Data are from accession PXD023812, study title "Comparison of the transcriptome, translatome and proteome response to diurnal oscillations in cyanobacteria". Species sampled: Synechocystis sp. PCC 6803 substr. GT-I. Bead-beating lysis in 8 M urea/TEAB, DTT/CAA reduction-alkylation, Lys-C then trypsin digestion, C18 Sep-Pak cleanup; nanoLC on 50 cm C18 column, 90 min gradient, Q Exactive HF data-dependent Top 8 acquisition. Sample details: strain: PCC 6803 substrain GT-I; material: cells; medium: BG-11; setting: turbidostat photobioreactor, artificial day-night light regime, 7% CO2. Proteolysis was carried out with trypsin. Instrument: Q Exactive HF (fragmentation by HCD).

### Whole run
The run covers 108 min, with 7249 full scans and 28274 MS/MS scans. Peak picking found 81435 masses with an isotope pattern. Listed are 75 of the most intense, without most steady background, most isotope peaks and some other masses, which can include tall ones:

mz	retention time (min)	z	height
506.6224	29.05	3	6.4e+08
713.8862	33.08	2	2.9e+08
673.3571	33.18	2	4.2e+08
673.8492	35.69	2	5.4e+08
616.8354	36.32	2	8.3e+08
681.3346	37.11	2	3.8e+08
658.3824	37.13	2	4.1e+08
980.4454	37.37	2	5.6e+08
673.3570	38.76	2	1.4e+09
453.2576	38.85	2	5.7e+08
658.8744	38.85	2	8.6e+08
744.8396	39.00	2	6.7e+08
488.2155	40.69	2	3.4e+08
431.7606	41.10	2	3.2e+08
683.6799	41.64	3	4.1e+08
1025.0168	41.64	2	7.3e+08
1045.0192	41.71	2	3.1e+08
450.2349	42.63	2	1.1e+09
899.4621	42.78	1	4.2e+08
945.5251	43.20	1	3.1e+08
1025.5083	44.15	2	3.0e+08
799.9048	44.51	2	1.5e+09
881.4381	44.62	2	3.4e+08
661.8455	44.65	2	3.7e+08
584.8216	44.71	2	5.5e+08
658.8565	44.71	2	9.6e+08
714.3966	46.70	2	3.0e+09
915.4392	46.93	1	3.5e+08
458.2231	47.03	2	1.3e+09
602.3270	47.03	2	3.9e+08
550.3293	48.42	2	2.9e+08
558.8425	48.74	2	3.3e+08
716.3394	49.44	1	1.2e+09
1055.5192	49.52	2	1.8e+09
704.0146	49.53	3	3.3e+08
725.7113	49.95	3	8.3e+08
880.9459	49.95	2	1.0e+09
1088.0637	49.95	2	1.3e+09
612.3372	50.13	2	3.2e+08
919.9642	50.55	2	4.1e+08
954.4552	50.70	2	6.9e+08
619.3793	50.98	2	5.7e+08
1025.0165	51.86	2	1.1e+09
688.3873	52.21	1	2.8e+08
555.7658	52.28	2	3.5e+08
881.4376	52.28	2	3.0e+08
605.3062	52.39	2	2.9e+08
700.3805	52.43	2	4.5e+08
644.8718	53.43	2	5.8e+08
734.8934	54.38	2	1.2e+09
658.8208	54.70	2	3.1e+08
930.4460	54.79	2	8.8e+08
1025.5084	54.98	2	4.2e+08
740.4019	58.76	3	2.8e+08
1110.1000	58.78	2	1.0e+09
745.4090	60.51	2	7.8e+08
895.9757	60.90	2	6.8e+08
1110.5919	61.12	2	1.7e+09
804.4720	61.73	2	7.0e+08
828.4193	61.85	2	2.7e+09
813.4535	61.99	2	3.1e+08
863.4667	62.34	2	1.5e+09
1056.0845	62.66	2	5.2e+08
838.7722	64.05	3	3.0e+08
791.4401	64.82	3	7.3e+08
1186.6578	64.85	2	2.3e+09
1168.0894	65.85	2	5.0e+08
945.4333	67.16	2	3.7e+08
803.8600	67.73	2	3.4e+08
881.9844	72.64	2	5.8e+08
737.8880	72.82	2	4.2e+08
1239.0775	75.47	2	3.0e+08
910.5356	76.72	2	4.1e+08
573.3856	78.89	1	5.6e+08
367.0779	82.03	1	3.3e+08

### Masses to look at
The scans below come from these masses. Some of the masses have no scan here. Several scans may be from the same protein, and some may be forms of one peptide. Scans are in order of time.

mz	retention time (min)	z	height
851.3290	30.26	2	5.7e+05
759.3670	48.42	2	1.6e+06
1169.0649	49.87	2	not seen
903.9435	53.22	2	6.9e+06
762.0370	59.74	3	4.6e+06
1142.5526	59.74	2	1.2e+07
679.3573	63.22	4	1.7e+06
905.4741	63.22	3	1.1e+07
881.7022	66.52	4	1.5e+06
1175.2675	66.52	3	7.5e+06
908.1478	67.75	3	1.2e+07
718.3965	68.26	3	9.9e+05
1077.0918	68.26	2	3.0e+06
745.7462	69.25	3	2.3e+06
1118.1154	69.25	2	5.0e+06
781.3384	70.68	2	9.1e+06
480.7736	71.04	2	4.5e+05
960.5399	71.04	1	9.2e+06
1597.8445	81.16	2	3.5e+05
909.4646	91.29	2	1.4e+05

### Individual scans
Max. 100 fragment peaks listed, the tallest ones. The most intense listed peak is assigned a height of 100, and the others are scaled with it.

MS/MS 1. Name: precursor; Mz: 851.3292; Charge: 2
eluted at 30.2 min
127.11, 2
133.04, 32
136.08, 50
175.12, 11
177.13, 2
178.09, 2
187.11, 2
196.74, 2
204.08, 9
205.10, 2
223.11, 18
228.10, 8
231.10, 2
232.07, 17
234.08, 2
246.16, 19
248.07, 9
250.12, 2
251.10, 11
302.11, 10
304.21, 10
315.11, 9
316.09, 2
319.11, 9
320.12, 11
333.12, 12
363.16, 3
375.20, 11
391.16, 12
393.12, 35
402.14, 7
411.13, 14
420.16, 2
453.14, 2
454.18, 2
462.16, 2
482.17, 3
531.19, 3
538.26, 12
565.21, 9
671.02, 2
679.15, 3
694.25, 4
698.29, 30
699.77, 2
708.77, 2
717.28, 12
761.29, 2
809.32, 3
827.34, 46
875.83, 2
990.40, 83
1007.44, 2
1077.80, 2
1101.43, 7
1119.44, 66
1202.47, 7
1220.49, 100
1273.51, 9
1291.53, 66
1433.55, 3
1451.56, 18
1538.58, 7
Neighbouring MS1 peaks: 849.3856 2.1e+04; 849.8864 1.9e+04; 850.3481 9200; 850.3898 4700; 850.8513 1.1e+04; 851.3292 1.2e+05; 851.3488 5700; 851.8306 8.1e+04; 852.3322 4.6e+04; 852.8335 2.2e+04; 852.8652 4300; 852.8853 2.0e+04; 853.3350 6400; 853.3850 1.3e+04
Fragment matches: 1220.49: y9 | 990.40: y7 | 1119.44: y8 | 1291.53: y10 | 136.08: imm Y | 827.34: y6 | 393.12: b3-18 | 133.04: imm C(cam) | 698.29: y5 | 246.16: y2 | 223.11: a2 | 1451.56: y11 | 232.07: internal-C[Carbamidomethyl]A | 411.13: b3 | 717.28: y11-18^2 | 333.12: internal-C[Carbamidomethyl]AT | 538.26: y4 | 251.10: b2 | 375.20: y3 | 175.12: y1 | 315.11: internal-C[Carbamidomethyl]AT-18 | 319.11: internal-SC[Carbamidomethyl]A | 204.08: internal-C[Carbamidomethyl]A-28 | 248.07: internal-SC[Carbamidomethyl] | 565.21: b5-18 | 1273.51: y10-18 | 1538.58: y12 | 1202.47: y9-18 | 1101.43: y8-18 | 694.25: b6-18 | 482.17: b4 | 809.32: y6-18 | 1433.55: y11-18 | 462.16: internal-C[Carbamidomethyl]ATE | 453.14: internal-YEC[Carbamidomethyl] | 420.16: internal-SC[Carbamidomethyl]AT | 231.10: internal-TE | 454.18: a4
Putative peptide: YSC[Carbamidomethyl]ATEYEC[Carbamidomethyl]YEAR [secure]
From: Flavin-dependent thymidylate synthase (thyX, P73053)

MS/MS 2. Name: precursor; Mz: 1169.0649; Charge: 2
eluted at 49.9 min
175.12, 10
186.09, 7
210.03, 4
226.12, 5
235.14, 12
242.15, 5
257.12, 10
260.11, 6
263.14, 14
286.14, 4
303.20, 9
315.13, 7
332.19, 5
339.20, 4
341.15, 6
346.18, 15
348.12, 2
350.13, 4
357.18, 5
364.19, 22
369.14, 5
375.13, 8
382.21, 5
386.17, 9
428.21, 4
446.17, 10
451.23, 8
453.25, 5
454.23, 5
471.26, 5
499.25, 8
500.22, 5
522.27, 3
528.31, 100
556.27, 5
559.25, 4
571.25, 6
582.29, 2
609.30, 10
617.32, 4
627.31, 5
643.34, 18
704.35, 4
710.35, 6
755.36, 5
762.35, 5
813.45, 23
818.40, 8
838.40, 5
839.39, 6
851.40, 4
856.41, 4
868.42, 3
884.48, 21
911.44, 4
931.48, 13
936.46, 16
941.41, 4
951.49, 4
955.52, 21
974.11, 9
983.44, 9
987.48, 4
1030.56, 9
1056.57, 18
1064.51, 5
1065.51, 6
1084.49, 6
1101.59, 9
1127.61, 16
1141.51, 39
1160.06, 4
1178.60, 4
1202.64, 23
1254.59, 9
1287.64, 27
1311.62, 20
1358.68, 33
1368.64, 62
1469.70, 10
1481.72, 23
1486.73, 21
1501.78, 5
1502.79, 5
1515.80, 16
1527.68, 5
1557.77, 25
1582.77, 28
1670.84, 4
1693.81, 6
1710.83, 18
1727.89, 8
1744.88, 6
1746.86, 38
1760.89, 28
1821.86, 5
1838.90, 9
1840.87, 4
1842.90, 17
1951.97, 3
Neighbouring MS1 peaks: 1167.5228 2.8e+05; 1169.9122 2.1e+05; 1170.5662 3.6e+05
Fragment matches: 528.31: y5 | 1358.68: y14 | 1287.64: y13 | 1557.77: y16 | 813.45: y8 | 364.19: b3 | 955.52: y10 | 884.48: y9 | 1486.73: y15 | 1056.57: y11 | 643.34: y6 | 1842.90: y19 | 1127.61: y12 | 346.18: b3-18 | 263.14: b2 | 235.14: a2 | 1469.70: y15-17 | 303.20: y3 | 1727.89: y18 | 186.09: internal-QG | 341.15: internal-DPQ | 762.35: b7-18 | 454.23: internal-LDPQ | 242.15: internal-GLA | 382.21: internal-PQGV | 226.12: internal-PQ | 357.18: internal-N[Deamidated]GLA | 286.14: internal-N[Deamidated]GL | 851.40: b8 | 1160.06: parent-18^2 | 987.48: y20^2 | 1670.84: y17 | 348.12: internal-TMN[Deamidated]
Putative peptide: YVTMN[Deamidated]GLAQAC[Carbamidomethyl]ATAAGLDPQGVK [secure]
From: UDP-glucose 4-epimerase (slr1540, P73424)

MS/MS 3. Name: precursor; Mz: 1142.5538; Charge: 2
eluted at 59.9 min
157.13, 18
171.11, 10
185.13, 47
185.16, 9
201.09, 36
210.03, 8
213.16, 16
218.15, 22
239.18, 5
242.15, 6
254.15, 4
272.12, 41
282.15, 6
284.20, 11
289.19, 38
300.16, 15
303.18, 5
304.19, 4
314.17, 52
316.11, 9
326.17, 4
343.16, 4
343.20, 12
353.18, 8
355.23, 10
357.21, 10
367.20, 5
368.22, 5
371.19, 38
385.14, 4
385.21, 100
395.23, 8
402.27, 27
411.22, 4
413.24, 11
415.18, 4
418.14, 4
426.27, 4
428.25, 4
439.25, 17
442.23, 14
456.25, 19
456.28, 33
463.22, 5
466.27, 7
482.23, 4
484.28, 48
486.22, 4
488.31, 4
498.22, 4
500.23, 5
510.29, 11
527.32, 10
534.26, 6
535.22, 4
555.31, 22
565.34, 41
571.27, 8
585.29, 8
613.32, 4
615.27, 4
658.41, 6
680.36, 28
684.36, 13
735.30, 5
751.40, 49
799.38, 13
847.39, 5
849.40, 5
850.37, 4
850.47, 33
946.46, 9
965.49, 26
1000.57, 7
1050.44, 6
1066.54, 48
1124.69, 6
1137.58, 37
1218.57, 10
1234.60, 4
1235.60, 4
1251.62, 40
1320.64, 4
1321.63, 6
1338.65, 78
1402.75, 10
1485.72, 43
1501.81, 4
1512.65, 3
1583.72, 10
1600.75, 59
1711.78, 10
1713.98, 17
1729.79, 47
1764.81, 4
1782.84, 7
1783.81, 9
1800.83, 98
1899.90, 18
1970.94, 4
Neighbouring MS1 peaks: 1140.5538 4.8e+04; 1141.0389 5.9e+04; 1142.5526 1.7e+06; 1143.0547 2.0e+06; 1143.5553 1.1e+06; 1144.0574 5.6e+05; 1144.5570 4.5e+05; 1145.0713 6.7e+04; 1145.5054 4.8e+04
Fragment matches: 385.21: b4 | 1800.83: y17 | 1338.65: y13 | 1600.75: y15 | 314.17: b3 | 751.40: y7 | 484.28: b5 | 1066.54: y10 | 1729.79: y16 | 185.13: b2 | 1485.72: y14 | 272.12: internal-AEA | 565.34: y5 | 1251.62: y12 | 289.19: y3 | 371.19: internal-AEAV | 1137.58: y11 | 201.09: internal-AE | 850.47: y8 | 456.28: a5 | 680.36: y6 | 402.27: y4 | 965.49: y9 | 555.31: b6 | 218.15: y2 | 157.13: a2 | 1899.90: y18 | 300.16: internal-EAV | 799.38: b8 | 684.36: b7 | 1583.72: y15-17 | 1218.57: b12 | 171.11: internal-AV | 527.32: a6 | 1711.78: y16-18 | 357.21: a4 | 1783.81: y17-17 | 946.46: b9 | 316.11: internal-AED | 466.27: b5-18 | 242.15: internal-AVA | 1321.63: y13-17 | 282.15: internal-EAV-18 | 367.20: b4-18 | 463.22: internal-ADYL | 1235.60: y12-17+i | 1320.64: y13-18 | 1234.60: y12-17 | 415.18: internal-VAED | 1970.94: y19
Putative peptide: LAEAVAEDFSNATDVADYLAAK [secure]
From: Argininosuccinate lyase (argH, P73257)

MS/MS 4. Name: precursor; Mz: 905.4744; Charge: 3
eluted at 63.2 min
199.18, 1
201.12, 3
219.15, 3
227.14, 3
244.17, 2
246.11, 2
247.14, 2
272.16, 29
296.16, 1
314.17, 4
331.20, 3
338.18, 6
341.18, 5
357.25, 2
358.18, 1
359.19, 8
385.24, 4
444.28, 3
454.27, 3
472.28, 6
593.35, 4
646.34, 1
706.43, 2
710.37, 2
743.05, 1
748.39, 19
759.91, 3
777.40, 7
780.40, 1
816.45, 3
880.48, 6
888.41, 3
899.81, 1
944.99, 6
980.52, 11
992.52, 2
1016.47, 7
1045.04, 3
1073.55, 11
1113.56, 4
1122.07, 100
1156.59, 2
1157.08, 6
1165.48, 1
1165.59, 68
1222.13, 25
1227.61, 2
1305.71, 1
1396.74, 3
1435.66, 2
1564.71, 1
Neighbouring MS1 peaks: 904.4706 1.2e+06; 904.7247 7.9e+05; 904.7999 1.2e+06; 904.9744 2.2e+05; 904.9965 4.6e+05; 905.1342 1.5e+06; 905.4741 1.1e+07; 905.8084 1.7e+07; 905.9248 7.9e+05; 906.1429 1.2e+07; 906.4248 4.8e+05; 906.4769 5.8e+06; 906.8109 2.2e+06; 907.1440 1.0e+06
Fragment matches: 1122.07: y19^2 | 1165.59: y20^2 | 272.16: b3 | 1222.13: y21^2 | 1073.55: y18^2 | 980.52: y16^2 | 338.18: y2 | 1157.08: y20-17^2 | 880.48: y14^2 | 472.28: b5 | 944.99: y15^2 | 385.24: b4 | 1113.56: y19-17^2 | 444.28: a5 | 759.91: y12^2 | 454.27: b5-18 | 816.45: y13^2 | 201.12: internal-IS | 1045.04: y17^2 | 710.37: y11^2 | 1156.59: y20-18^2 | 357.25: a4 | 244.17: a3 | 992.52: y7 | 646.34: y10^2 | 899.81: parent-17^3
Putative peptide: TGIISPGEAEQLVQGLEQIRQEYR [secure]
From: Argininosuccinate lyase (argH, P73257)

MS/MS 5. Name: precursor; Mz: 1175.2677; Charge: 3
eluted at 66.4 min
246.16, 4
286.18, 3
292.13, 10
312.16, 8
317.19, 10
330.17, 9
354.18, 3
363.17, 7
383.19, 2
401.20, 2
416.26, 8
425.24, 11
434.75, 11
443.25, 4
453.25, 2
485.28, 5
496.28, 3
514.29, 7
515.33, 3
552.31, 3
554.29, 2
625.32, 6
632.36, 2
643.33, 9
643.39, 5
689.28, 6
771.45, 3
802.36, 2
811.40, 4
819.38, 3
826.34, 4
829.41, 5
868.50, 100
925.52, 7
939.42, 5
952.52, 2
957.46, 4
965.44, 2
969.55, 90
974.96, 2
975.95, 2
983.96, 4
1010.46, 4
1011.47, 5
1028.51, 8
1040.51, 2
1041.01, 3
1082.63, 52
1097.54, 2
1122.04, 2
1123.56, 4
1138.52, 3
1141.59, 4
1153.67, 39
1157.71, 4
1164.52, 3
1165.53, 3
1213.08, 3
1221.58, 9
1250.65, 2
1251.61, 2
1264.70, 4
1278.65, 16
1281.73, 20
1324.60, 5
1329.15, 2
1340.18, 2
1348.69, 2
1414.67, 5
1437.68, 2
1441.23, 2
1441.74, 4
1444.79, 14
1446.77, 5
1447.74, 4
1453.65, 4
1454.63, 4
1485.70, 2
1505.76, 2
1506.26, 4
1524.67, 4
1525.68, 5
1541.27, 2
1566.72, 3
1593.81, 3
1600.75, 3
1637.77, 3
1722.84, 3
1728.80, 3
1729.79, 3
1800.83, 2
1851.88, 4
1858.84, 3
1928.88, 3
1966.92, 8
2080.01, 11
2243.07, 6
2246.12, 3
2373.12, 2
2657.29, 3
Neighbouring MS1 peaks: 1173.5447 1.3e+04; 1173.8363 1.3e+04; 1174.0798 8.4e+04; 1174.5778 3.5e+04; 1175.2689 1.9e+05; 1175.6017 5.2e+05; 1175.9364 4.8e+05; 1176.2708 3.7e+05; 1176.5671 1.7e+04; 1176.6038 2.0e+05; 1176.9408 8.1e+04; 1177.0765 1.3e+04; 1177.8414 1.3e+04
Fragment matches: 868.50: y8 | 969.55: y9 | 1082.63: y10 | 1153.67: y11 | 1281.73: y12 | 1278.65: b11 | 1444.79: y13 | 434.75: y8^2 | 2080.01: b18 | 425.24: b4-18 | 292.13: internal-YQ | 317.19: y3 | 1221.58: b21^2 | 330.17: b3 | 643.33: b6 | 1966.92: b17 | 312.16: b3-18 | 416.26: y4 | 1028.51: b9 | 514.29: b5 | 363.17: internal-YQA | 2243.07: b19 | 689.28: internal-PAFEED | 625.32: b6-18 | 485.28: y9^2 | 829.41: b7 | 1011.47: b9-17 | 643.39: y6 | 443.25: b4 | 246.16: y2 | 811.40: b7-18 | 983.96: b17^2 | 1506.26: y26^2+i | 957.46: b8 | 1141.59: b10 | 1264.70: y12-17 | 1851.88: b16 | 1593.81: b14 | 1213.08: b21-17^2 | 286.18: internal-TLA | 771.45: y7 | 496.28: b5-18 | 515.33: y5 | 354.18: internal-PQQ | 1041.01: b18^2+i | 1722.84: b15 | 552.31: internal-PQQVV | 1122.04: b19^2 | 1250.65: a11 | 1541.27: y27^2 | 453.25: internal-PQQV | 952.52: y9-17 | 632.36: y12-18^2 | 974.96: b17-18^2 | 1505.76: y26^2 | 1040.51: b18^2
Putative peptide: DLTLAEWQALHPAFEEDIYQAITPQQVVAAR [secure]
From: Argininosuccinate lyase (argH, P73257)

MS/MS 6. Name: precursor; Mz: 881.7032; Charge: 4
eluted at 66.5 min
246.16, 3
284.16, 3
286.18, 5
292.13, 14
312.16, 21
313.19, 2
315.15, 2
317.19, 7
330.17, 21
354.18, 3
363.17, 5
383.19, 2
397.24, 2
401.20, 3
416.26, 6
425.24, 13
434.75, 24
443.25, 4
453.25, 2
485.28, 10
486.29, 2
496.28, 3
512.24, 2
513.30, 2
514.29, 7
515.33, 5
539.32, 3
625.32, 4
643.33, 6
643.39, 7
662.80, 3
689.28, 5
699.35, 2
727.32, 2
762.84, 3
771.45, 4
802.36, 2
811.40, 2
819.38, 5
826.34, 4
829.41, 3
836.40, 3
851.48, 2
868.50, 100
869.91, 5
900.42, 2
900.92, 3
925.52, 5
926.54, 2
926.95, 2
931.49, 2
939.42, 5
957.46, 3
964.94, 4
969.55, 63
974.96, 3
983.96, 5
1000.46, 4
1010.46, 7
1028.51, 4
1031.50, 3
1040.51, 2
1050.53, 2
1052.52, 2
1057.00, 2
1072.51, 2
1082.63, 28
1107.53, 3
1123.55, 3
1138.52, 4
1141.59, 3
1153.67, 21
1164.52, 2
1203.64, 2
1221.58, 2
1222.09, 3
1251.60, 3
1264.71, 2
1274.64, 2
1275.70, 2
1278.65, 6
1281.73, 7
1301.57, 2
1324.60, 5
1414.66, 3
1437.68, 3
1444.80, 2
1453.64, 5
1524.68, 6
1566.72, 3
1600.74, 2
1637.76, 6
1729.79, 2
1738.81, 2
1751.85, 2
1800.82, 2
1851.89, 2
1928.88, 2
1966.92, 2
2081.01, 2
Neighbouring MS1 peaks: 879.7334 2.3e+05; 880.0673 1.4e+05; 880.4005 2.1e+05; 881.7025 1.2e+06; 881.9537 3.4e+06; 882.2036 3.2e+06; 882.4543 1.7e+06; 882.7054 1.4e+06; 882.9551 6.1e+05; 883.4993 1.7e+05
Same neutral mass as scan 5, in a different charge state and at about the same time. Recurring here: that scan's y8, y8^2, y9, y9^2, y10, y11, y12 and y13.
Fragment matches: 868.50: y8 | 969.55: y9 | 1082.63: y10 | 434.75: y8^2 | 1153.67: y11 | 312.16: b3-18 | 330.17: b3 | 292.13: internal-YQ | 425.24: b4-18 | 485.28: y9^2 | 643.39: y6 | 514.29: b5 | 1281.73: y12 | 317.19: y3 | 416.26: y4 | 1278.65: b11 | 643.33: b6 | 286.18: internal-TLA | 689.28: internal-PAFEED | 363.17: internal-YQA | 983.96: b17^2 | 515.33: y5 | 771.45: y7 | 443.25: b4 | 625.32: b6-18 | 1028.51: b9 | 496.28: b5-18 | 974.96: b17-18^2 | 354.18: internal-PQQ | 957.46: b8 | 1222.09: b21^2+i | 829.41: b7 | 1141.59: b10 | 246.16: y2 | 1031.50: b18-18^2 | 1966.92: b17 | 1444.80: y13 | 1040.51: b18^2 | 811.40: b7-18 | 313.19: internal-QAL | 851.48: y8-17 | 315.15: internal-WQ | 1264.71: y12-17 | 1851.89: b16 | 453.25: internal-PQQV | 1221.58: b21^2
Putative peptide: DLTLAEWQALHPAFEEDIYQAITPQQVVAAR [secure]
From: Argininosuccinate lyase (argH, P73257)

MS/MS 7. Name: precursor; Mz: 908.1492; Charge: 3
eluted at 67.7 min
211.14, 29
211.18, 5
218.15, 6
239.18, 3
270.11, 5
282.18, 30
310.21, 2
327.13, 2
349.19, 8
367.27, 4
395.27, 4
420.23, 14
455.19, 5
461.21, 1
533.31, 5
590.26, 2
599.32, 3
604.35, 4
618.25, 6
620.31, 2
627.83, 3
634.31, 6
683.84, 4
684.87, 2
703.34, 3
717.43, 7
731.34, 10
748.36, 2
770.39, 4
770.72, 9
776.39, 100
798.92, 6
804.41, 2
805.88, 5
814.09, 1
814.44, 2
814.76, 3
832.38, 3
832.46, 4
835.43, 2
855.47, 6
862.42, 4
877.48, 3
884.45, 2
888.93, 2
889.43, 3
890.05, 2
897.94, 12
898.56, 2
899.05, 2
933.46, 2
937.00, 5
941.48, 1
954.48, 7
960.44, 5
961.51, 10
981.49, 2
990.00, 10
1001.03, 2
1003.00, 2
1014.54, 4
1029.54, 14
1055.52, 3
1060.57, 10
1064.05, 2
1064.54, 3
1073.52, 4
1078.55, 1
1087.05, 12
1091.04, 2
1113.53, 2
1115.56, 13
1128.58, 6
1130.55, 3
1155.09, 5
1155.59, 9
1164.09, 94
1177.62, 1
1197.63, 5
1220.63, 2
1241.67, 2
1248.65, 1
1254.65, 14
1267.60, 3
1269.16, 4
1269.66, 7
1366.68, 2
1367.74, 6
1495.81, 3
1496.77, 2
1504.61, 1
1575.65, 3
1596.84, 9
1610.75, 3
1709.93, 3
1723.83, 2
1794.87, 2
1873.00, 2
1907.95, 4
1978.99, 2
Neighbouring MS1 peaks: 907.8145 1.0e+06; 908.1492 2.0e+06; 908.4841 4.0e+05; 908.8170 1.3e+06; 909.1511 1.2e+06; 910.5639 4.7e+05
Fragment matches: 1164.09: y22^2 | 282.18: b3 | 211.14: internal-IP | 1029.54: y19^2 | 420.23: y4 | 1254.65: y12 | 1115.56: y21^2 | 1087.05: y20^2 | 961.51: y9 | 1060.57: y10 | 1596.84: y15 | 1155.59: y22-18^2+i | 349.19: y3 | 717.43: y7 | 1269.66: y24^2+i | 798.92: y15^2 | 618.25: internal-PGN[Deamidated]GQY | 218.15: y2 | 1367.74: y13 | 855.47: y16^2 | 455.19: internal-PGN[Deamidated]GQ | 270.11: internal-PGN[Deamidated] | 1197.63: y11 | 1155.09: y22-18^2 | 533.31: y5 | 937.00: y17^2 | 395.27: b4 | 1269.16: y24^2 | 832.46: y8 | 367.27: a4 | 604.35: y6 | 599.32: y11^2 | 1709.93: y16 | 1495.81: y14 | 627.83: y12^2 | 1001.03: y18^2 | 1220.63: y23^2 | 327.13: internal-PGN[Deamidated]G | 1873.00: y17 | 1003.00: b19^2 | 1078.55: y20-17^2 | 814.09: y23^3
Putative peptide: AIPIPGN[Deamidated]GQYITQLGHVEDLAIAMAK as its M+1 isotope [probable]
From: UDP-glucose 4-epimerase (slr1540, P73424)

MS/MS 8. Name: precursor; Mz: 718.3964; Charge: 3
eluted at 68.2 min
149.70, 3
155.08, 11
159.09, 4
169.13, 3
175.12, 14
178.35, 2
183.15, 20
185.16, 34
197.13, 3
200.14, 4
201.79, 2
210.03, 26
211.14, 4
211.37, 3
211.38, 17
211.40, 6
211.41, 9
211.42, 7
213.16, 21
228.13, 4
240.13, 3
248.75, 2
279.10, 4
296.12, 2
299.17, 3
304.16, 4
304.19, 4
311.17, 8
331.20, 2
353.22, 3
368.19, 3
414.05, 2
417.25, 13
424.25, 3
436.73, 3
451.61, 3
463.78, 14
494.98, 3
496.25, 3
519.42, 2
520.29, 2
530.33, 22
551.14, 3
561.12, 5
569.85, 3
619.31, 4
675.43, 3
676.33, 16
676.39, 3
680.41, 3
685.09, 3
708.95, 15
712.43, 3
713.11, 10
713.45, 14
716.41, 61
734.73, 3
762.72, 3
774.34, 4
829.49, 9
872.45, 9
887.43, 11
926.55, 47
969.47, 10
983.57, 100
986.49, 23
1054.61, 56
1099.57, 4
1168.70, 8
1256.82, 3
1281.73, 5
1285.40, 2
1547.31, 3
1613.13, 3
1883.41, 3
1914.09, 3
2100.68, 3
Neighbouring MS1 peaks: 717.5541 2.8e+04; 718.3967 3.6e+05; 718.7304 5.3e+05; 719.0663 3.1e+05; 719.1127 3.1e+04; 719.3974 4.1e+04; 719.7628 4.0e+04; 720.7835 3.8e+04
Fragment matches: 983.57: y8 | 716.41: y5 | 1054.61: y9 | 926.55: y7 | 185.16: a2 | 986.49: b9 | 530.33: y4 | 213.16: b2 | 183.15: internal-PI-28 | 676.33: b6 | 463.78: y7^2 | 175.12: y1 | 417.25: y3 | 155.08: internal-GP | 969.47: b9-17 | 829.49: y6 | 872.45: b8 | 311.17: internal-PVN | 1281.73: y11 | 228.13: internal-NL | 211.14: internal-PI | 619.31: b5 | 279.10: internal-YD | 304.16: y2 | 159.09: imm W | 1099.57: b10 | 200.14: internal-NL-28 | 169.13: internal-PV-28 | 424.25: internal-PVNL | 368.19: internal-GPVN | 299.17: internal-NLA | 197.13: internal-PV
Putative peptide: VIYDQGPVNLAGPIWLLER [secure]
From: Sulfate adenylyltransferase (sat, P74241)

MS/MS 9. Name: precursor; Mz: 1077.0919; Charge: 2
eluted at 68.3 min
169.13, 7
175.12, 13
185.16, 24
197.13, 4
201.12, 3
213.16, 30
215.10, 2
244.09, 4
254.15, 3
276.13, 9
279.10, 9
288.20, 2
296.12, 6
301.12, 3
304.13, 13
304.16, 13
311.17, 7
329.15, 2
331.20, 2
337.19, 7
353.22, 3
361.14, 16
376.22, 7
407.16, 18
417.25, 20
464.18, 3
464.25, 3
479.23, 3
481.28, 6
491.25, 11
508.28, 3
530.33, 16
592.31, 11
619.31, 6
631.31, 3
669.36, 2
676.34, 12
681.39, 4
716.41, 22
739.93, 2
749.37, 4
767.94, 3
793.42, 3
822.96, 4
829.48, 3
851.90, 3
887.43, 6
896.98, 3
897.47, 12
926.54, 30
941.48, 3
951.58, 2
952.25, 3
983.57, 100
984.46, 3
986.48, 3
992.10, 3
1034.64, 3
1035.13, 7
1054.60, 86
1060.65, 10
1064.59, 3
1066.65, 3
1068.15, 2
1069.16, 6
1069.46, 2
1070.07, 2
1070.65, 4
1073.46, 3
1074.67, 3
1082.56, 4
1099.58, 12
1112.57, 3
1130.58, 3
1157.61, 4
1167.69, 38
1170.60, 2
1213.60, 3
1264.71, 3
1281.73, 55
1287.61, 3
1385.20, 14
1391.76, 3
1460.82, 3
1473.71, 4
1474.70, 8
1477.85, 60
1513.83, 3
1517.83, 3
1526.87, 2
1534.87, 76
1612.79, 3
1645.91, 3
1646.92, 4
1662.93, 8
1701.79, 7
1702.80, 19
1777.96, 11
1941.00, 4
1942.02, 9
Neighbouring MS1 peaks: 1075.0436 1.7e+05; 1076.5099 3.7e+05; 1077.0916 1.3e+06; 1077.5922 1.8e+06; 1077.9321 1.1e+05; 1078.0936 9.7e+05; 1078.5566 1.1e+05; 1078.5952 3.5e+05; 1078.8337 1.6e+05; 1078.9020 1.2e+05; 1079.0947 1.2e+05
The same neutral mass as scan 8, in a different charge state and at about the same time. Recurring here: scan 8's y3, y4, y5, y6, y7, y8, y9 and y11.
Fragment matches: 983.57: y8 | 1054.60: y9 | 1534.87: y14 | 1477.85: y13 | 1281.73: y11 | 1167.69: y10 | 926.54: y7 | 213.16: b2 | 185.16: a2 | 716.41: y5 | 417.25: y3 | 407.16: internal-YDQ | 530.33: y4 | 175.12: y1 | 304.16: y2 | 1099.58: b10 | 676.34: b6 | 1777.96: y16 | 491.25: b4 | 279.10: internal-YD | 1662.93: y15 | 169.13: internal-PV-28 | 311.17: internal-PVN | 376.22: b3 | 619.31: b5 | 244.09: internal-DQ | 1941.00: y17 | 1646.92: y15-17+i | 822.96: y15-18^2 | 197.13: internal-PV | 1082.56: b10-17 | 464.18: internal-YDQG | 1517.83: y14-17 | 1645.91: y15-17 | 1460.82: y13-17 | 767.94: y14^2 | 301.12: internal-DQG | 1264.71: y11-17 | 829.48: y6 | 254.15: internal-GPV | 986.48: b9 | 1170.60: b11
Putative peptide: VIYDQGPVNLAGPIWLLER [secure]
From: Sulfate adenylyltransferase (sat, P74241)

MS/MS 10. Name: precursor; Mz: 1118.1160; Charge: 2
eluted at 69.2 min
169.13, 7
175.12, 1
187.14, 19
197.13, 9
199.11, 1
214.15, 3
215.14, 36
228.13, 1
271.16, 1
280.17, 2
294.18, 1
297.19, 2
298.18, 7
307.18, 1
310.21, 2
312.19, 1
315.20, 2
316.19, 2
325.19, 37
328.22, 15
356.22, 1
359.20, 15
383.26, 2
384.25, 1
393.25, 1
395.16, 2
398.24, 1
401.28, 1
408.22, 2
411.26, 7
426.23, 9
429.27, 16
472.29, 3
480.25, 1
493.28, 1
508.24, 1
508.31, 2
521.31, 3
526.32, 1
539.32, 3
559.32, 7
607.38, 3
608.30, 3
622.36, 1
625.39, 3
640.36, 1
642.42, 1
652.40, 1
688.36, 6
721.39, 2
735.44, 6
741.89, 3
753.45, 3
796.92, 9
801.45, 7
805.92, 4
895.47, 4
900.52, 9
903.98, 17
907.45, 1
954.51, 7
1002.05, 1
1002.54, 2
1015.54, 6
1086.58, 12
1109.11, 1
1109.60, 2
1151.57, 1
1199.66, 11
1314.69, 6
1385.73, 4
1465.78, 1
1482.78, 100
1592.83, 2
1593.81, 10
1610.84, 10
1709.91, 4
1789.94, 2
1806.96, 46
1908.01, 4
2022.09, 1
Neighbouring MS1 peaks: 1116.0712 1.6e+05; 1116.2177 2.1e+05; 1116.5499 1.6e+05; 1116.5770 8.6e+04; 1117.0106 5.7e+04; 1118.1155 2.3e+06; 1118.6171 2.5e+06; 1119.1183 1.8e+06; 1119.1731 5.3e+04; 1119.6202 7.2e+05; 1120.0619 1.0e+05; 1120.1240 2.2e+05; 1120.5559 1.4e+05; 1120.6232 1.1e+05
Fragment matches: 1482.78: y14 | 1806.96: y17 | 325.19: internal-PVQ | 215.14: b2 | 187.14: a2 | 903.98: y17^2 | 429.27: b4 | 359.20: y3 | 328.22: b3 | 1086.58: y10 | 1199.66: y11 | 1610.84: y15 | 1593.81: y15-17 | 197.13: b2-18 | 796.92: y15-18^2 | 426.23: internal-TPVQ | 900.52: y8 | 954.51: y18^2 | 298.18: internal-TPV | 559.32: y5 | 801.45: y7 | 411.26: b4-18 | 688.36: y6 | 735.44: b7-18 | 1015.54: y9 | 1314.69: y12 | 1709.91: y16 | 1385.73: y13 | 805.92: y15^2 | 1908.01: y18 | 895.47: y17-17^2 | 741.89: y14^2 | 753.45: b7 | 472.29: y4 | 608.30: internal-PVQPAD | 625.39: b6 | 607.38: b6-18 | 1789.94: y17-17 | 280.17: internal-TPV-18 | 1109.60: parent-17^2 | 508.31: b5-18 | 310.21: b3-18 | 1592.83: y15-18 | 1002.54: y19-17^2 | 401.28: a4 | 199.11: internal-TP | 175.12: y1 | 228.13: internal-VQ | 1002.05: y19-18^2 | 526.32: b5 | 493.28: internal-PVQPA | 1109.11: parent-18^2 | 294.18: internal-LTP-18 | 312.19: internal-LTP
Putative peptide: TILTPVQPADIADVIESLPSR [secure]
From: Magnesium transporter MgtE (mgtE, P73368)

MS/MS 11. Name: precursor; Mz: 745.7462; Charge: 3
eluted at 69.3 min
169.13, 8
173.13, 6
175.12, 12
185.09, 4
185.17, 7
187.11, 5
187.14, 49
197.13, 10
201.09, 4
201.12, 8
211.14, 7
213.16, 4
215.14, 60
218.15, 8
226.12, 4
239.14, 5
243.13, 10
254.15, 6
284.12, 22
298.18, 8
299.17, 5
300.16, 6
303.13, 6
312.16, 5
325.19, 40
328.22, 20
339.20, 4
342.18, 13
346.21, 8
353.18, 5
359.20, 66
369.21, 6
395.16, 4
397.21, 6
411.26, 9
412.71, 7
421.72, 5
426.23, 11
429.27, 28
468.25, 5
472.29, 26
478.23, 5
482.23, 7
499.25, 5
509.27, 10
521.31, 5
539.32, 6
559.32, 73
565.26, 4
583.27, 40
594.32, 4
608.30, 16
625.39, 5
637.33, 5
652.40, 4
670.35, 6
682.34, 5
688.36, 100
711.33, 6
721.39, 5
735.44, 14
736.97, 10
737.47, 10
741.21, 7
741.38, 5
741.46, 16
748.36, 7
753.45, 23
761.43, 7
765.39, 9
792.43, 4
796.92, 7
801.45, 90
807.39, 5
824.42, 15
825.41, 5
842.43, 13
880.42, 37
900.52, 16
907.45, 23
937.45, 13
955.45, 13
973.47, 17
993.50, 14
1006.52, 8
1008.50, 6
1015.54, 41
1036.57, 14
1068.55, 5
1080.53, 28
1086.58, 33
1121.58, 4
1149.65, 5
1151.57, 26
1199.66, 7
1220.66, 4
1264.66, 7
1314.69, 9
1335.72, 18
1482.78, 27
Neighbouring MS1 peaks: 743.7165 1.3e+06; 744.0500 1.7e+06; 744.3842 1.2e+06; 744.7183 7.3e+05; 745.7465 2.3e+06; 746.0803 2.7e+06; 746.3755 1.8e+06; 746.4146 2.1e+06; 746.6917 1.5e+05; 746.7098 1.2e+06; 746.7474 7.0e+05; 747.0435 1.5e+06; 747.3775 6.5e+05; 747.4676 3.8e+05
The same neutral mass as scan 10, at another charge and at about the same time. Recurring here: scan 10's y6, y7, y8, y9, y10, y11, y12 and y14.
Fragment matches: 688.36: y6 | 801.45: y7 | 559.32: y5 | 359.20: y3 | 215.14: b2 | 187.14: a2 | 1015.54: y9 | 583.27: internal-PADIAD | 325.19: internal-PVQ | 1086.58: y10 | 429.27: b4 | 1482.78: y14 | 472.29: y4 | 753.45: b7 | 284.12: internal-PAD | 328.22: b3 | 1335.72: b13 | 900.52: y8 | 608.30: internal-PVQPAD | 735.44: b7-18 | 1036.57: b10 | 342.18: y3-17 | 175.12: y1 | 426.23: internal-TPVQ | 243.13: internal-IE | 197.13: b2-18 | 1314.69: y12 | 411.26: b4-18 | 201.12: internal-SL | 298.18: internal-TPV | 211.14: internal-LP | 185.17: internal-VI-28 | 1199.66: y11 | 796.92: y15-18^2 | 670.35: y6-18 | 173.13: internal-SL-28 | 397.21: internal-PADI | 300.16: internal-ADI | 625.39: b6 | 468.25: internal-PADIA | 1149.65: b11 | 213.16: internal-VI | 185.09: internal-PS | 226.12: internal-QP
Putative peptide: TILTPVQPADIADVIESLPSR [secure]
From: Magnesium transporter MgtE (mgtE, P73368)

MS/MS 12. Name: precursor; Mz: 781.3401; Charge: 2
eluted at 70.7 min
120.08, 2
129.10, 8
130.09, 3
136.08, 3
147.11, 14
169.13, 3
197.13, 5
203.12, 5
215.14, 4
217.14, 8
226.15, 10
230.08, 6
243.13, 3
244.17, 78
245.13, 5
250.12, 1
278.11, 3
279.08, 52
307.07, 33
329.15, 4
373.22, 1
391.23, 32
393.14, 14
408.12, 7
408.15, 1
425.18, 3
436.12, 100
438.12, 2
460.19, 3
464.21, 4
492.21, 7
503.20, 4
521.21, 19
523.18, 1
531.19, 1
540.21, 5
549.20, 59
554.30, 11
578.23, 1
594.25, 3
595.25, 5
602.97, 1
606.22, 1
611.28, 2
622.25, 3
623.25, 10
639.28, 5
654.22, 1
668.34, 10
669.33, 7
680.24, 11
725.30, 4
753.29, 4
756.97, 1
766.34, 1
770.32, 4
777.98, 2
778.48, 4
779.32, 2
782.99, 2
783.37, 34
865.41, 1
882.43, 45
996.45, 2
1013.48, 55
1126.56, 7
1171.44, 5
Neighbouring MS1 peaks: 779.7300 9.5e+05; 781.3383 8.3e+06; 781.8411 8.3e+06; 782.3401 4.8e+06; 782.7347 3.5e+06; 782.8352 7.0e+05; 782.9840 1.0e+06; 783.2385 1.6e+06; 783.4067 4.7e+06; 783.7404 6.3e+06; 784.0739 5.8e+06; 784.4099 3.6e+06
Fragment matches: 436.12: b3 | 244.17: y2 | 549.20: b4 | 1013.48: y8 | 279.08: a2 | 882.43: y7 | 783.37: y6 | 307.07: b2 | 391.23: y3 | 521.21: a4 | 147.11: y1 | 393.14: internal-DNY | 680.24: b5 | 554.30: y4 | 668.34: y5 | 226.15: y2-18 | 217.14: internal-IM-28 | 129.10: y1-18 | 1126.56: y9 | 492.21: internal-VDNY | 408.12: a3 | 230.08: internal-DN | 1171.44: b9 | 245.13: internal-IM | 540.21: internal-DNYF | 215.14: internal-EI-28 | 329.15: internal-VDN | 136.08: imm Y | 278.11: internal-NY | 243.13: internal-EI | 425.18: internal-NYF | 130.09: y1-17 | 460.19: internal-MVDN | 779.32: b6 | 120.08: imm F | 996.45: y8-17 | 531.19: b4-18 | 250.12: internal-NY-28 | 766.34: y6-17 | 865.41: y7-17 | 373.22: y3-18
Putative peptide: C[Pyro-carbamidomethyl]YEIMVDNYFPK [favoured]
From: Sulfate adenylyltransferase (sat, P74241), if the peptide is right

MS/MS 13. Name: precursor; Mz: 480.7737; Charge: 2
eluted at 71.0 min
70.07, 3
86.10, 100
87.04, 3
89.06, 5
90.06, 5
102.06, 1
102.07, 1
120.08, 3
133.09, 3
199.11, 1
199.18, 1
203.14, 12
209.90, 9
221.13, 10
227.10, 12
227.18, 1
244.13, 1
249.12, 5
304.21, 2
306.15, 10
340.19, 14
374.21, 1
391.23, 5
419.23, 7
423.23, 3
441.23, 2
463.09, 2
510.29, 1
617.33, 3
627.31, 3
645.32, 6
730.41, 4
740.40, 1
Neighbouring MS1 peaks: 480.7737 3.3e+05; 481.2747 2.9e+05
Fragment matches: 86.10: imm L/I | 340.19: internal-LPE | 227.10: internal-PE | 203.14: y2 | 221.13: a2 | 306.15: b3 | 419.23: b4 | 645.32: b6 | 90.06: y1 | 249.12: b2 | 391.23: a4 | 120.08: imm F | 70.07: imm P | 617.33: a6 | 627.31: b6-18 | 227.18: internal-LL | 102.06: imm E | 199.18: internal-LL-28 | 199.11: internal-PE-28 | 740.40: b7-18
Putative peptide: TFGLPELLA [secure]
From: Photosystem I reaction center subunit PsaK 2 (psaK2, P74564)

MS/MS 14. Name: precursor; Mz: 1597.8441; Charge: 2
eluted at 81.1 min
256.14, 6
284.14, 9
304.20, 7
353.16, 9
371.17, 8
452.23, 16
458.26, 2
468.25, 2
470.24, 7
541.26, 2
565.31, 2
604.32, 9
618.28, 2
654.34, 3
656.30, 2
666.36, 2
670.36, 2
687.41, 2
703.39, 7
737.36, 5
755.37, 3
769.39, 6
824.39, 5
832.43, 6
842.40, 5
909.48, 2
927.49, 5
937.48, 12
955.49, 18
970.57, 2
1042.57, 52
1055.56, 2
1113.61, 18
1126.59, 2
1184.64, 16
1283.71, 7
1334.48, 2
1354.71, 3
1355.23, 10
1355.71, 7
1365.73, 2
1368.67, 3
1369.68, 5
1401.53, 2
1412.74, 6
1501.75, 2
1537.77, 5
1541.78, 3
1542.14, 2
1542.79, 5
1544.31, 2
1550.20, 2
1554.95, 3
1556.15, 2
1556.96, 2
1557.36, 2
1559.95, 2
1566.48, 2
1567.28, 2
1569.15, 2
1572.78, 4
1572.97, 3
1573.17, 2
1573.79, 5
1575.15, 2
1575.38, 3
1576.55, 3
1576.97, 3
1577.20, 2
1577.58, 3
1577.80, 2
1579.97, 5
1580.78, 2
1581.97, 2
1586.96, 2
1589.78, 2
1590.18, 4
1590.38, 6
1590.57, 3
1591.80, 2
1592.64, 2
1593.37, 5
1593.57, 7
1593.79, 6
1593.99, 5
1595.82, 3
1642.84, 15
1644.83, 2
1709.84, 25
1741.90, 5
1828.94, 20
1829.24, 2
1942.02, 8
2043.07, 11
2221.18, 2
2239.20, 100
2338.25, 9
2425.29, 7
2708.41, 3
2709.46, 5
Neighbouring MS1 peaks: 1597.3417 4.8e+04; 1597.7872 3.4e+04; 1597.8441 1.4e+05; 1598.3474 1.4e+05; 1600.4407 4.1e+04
Fragment matches: 2239.20: y21 | 1042.57: y9 | 1828.94: y17 | 1113.61: y10 | 955.49: b9 | 1184.64: y11 | 1642.84: y15 | 937.48: b9-18 | 2043.07: y19 | 353.16: internal-PWS-18 | 604.32: y5 | 284.14: internal-PW | 2338.25: y22 | 1942.02: y18 | 371.17: internal-PWS | 703.39: y6 | 1283.71: y12 | 470.24: internal-PWSV | 2425.29: y23 | 256.14: internal-PW-28 | 1412.74: y13 | 769.39: b7 | 832.43: y7 | 927.49: y8-18 | 1741.90: y16 | 1542.79: y14+i | 1354.71: y25^2 | 1541.78: y14 | 2708.41: y25 | 1365.73: b13 | 468.25: b5-18 | 2221.18: y21-18 | 666.36: internal-PWSVPV
Putative peptide: LSN[Deamidated]GLPWSVPVTLSVTEEVAAPLEVGSWVR as its M+1 isotope [probable]
From: Sulfate adenylyltransferase (sat, P74241)

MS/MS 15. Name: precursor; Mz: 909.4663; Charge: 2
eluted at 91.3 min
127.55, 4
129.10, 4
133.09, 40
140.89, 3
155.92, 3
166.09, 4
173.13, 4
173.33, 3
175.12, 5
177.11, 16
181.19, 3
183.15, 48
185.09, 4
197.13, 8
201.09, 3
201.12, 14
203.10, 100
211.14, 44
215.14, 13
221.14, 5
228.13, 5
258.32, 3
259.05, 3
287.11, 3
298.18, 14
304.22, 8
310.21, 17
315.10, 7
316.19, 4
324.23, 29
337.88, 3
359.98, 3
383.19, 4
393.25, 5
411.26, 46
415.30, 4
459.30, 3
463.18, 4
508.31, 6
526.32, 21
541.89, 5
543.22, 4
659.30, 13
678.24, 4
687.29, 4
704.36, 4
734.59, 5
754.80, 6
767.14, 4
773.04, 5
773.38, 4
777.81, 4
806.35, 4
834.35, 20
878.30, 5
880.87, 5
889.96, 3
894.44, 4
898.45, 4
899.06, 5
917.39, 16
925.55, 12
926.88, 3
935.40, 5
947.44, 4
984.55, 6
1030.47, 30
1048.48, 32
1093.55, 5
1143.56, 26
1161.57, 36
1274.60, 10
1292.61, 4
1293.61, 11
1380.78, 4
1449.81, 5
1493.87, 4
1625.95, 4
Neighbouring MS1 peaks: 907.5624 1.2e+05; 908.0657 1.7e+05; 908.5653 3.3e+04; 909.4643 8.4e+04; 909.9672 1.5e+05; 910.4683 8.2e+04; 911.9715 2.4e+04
Fragment matches: 203.10: y2 | 183.15: internal-PI-28 | 411.26: y4-18 | 211.14: internal-PI | 1161.57: b10 | 1048.48: b9 | 1030.47: b9-18 | 324.23: internal-PIL | 1143.56: b10-18 | 526.32: y5 | 310.21: b3-18 | 298.18: y3-18 | 201.12: internal-LS | 215.14: b2 | 1274.60: b11-18 | 197.13: b2-18 | 508.31: y5-18 | 316.19: y3 | 463.18: internal-FDEA | 1292.61: b11 | 173.13: internal-LS-28 | 185.09: y2-18 | 201.09: internal-EA
Putative peptide: LTIFDEAEELMPILSP [probable]
From: Slr0957 protein (slr0957, P74329)

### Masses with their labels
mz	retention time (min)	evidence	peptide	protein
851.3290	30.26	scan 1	YSC[Carbamidomethyl]ATEYEC[Carbamidomethyl]YEAR	thyX
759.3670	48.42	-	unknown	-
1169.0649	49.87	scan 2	YVTMN[Deamidated]GLAQAC[Carbamidomethyl]ATAAGLDPQGVK	UDP-glucose 4-epimerase (P73424)
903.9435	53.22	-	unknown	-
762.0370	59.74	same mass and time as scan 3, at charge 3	LAEAVAEDFSNATDVADYLAAK	argH
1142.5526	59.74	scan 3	LAEAVAEDFSNATDVADYLAAK	argH
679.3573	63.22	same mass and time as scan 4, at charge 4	TGIISPGEAEQLVQGLEQIRQEYR	argH
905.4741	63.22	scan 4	TGIISPGEAEQLVQGLEQIRQEYR	argH
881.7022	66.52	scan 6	DLTLAEWQALHPAFEEDIYQAITPQQVVAAR	argH
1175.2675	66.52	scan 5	DLTLAEWQALHPAFEEDIYQAITPQQVVAAR	argH
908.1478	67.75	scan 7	AIPIPGN[Deamidated]GQYITQLGHVEDLAIAMAK as its M+1 isotope	UDP-glucose 4-epimerase (P73424)
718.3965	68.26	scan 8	VIYDQGPVNLAGPIWLLER	sat
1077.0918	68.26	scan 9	VIYDQGPVNLAGPIWLLER	sat
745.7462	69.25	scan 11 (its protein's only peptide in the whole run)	TILTPVQPADIADVIESLPSR	mgtE (rests on one peptide)
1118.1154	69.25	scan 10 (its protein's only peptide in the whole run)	TILTPVQPADIADVIESLPSR	mgtE (rests on one peptide)
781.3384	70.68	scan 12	C[Pyro-carbamidomethyl]YEIMVDNYFPK (uncertain)	sat, if the peptide is right
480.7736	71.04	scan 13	TFGLPELLA	psaK2
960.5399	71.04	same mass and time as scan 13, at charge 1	TFGLPELLA	psaK2
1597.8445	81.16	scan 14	LSN[Deamidated]GLPWSVPVTLSVTEEVAAPLEVGSWVR as its M+1 isotope	sat
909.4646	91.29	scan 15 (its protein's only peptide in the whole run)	LTIFDEAEELMPILSP	Slr0957 protein (P74329) (rests on one peptide)

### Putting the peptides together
- Scans 2 and 7: 2 peptides of UDP-glucose 4-epimerase (slr1540, P73424). These scans cover residues 168-193 and 212-234 of its 311 residues.
- Scans 3, 4, 5 and 6: 3 peptides of Argininosuccinate lyase (argH, P73257). These scans cover residues 49-72, 358-379 and 406-436 of its 461 residues.
- Scans 8, 9 and 14: 2 peptides of Sulfate adenylyltransferase (sat, P74241). These scans cover residues 77-106 and 148-166 of its 390 residues. Scan 12 may belong here too.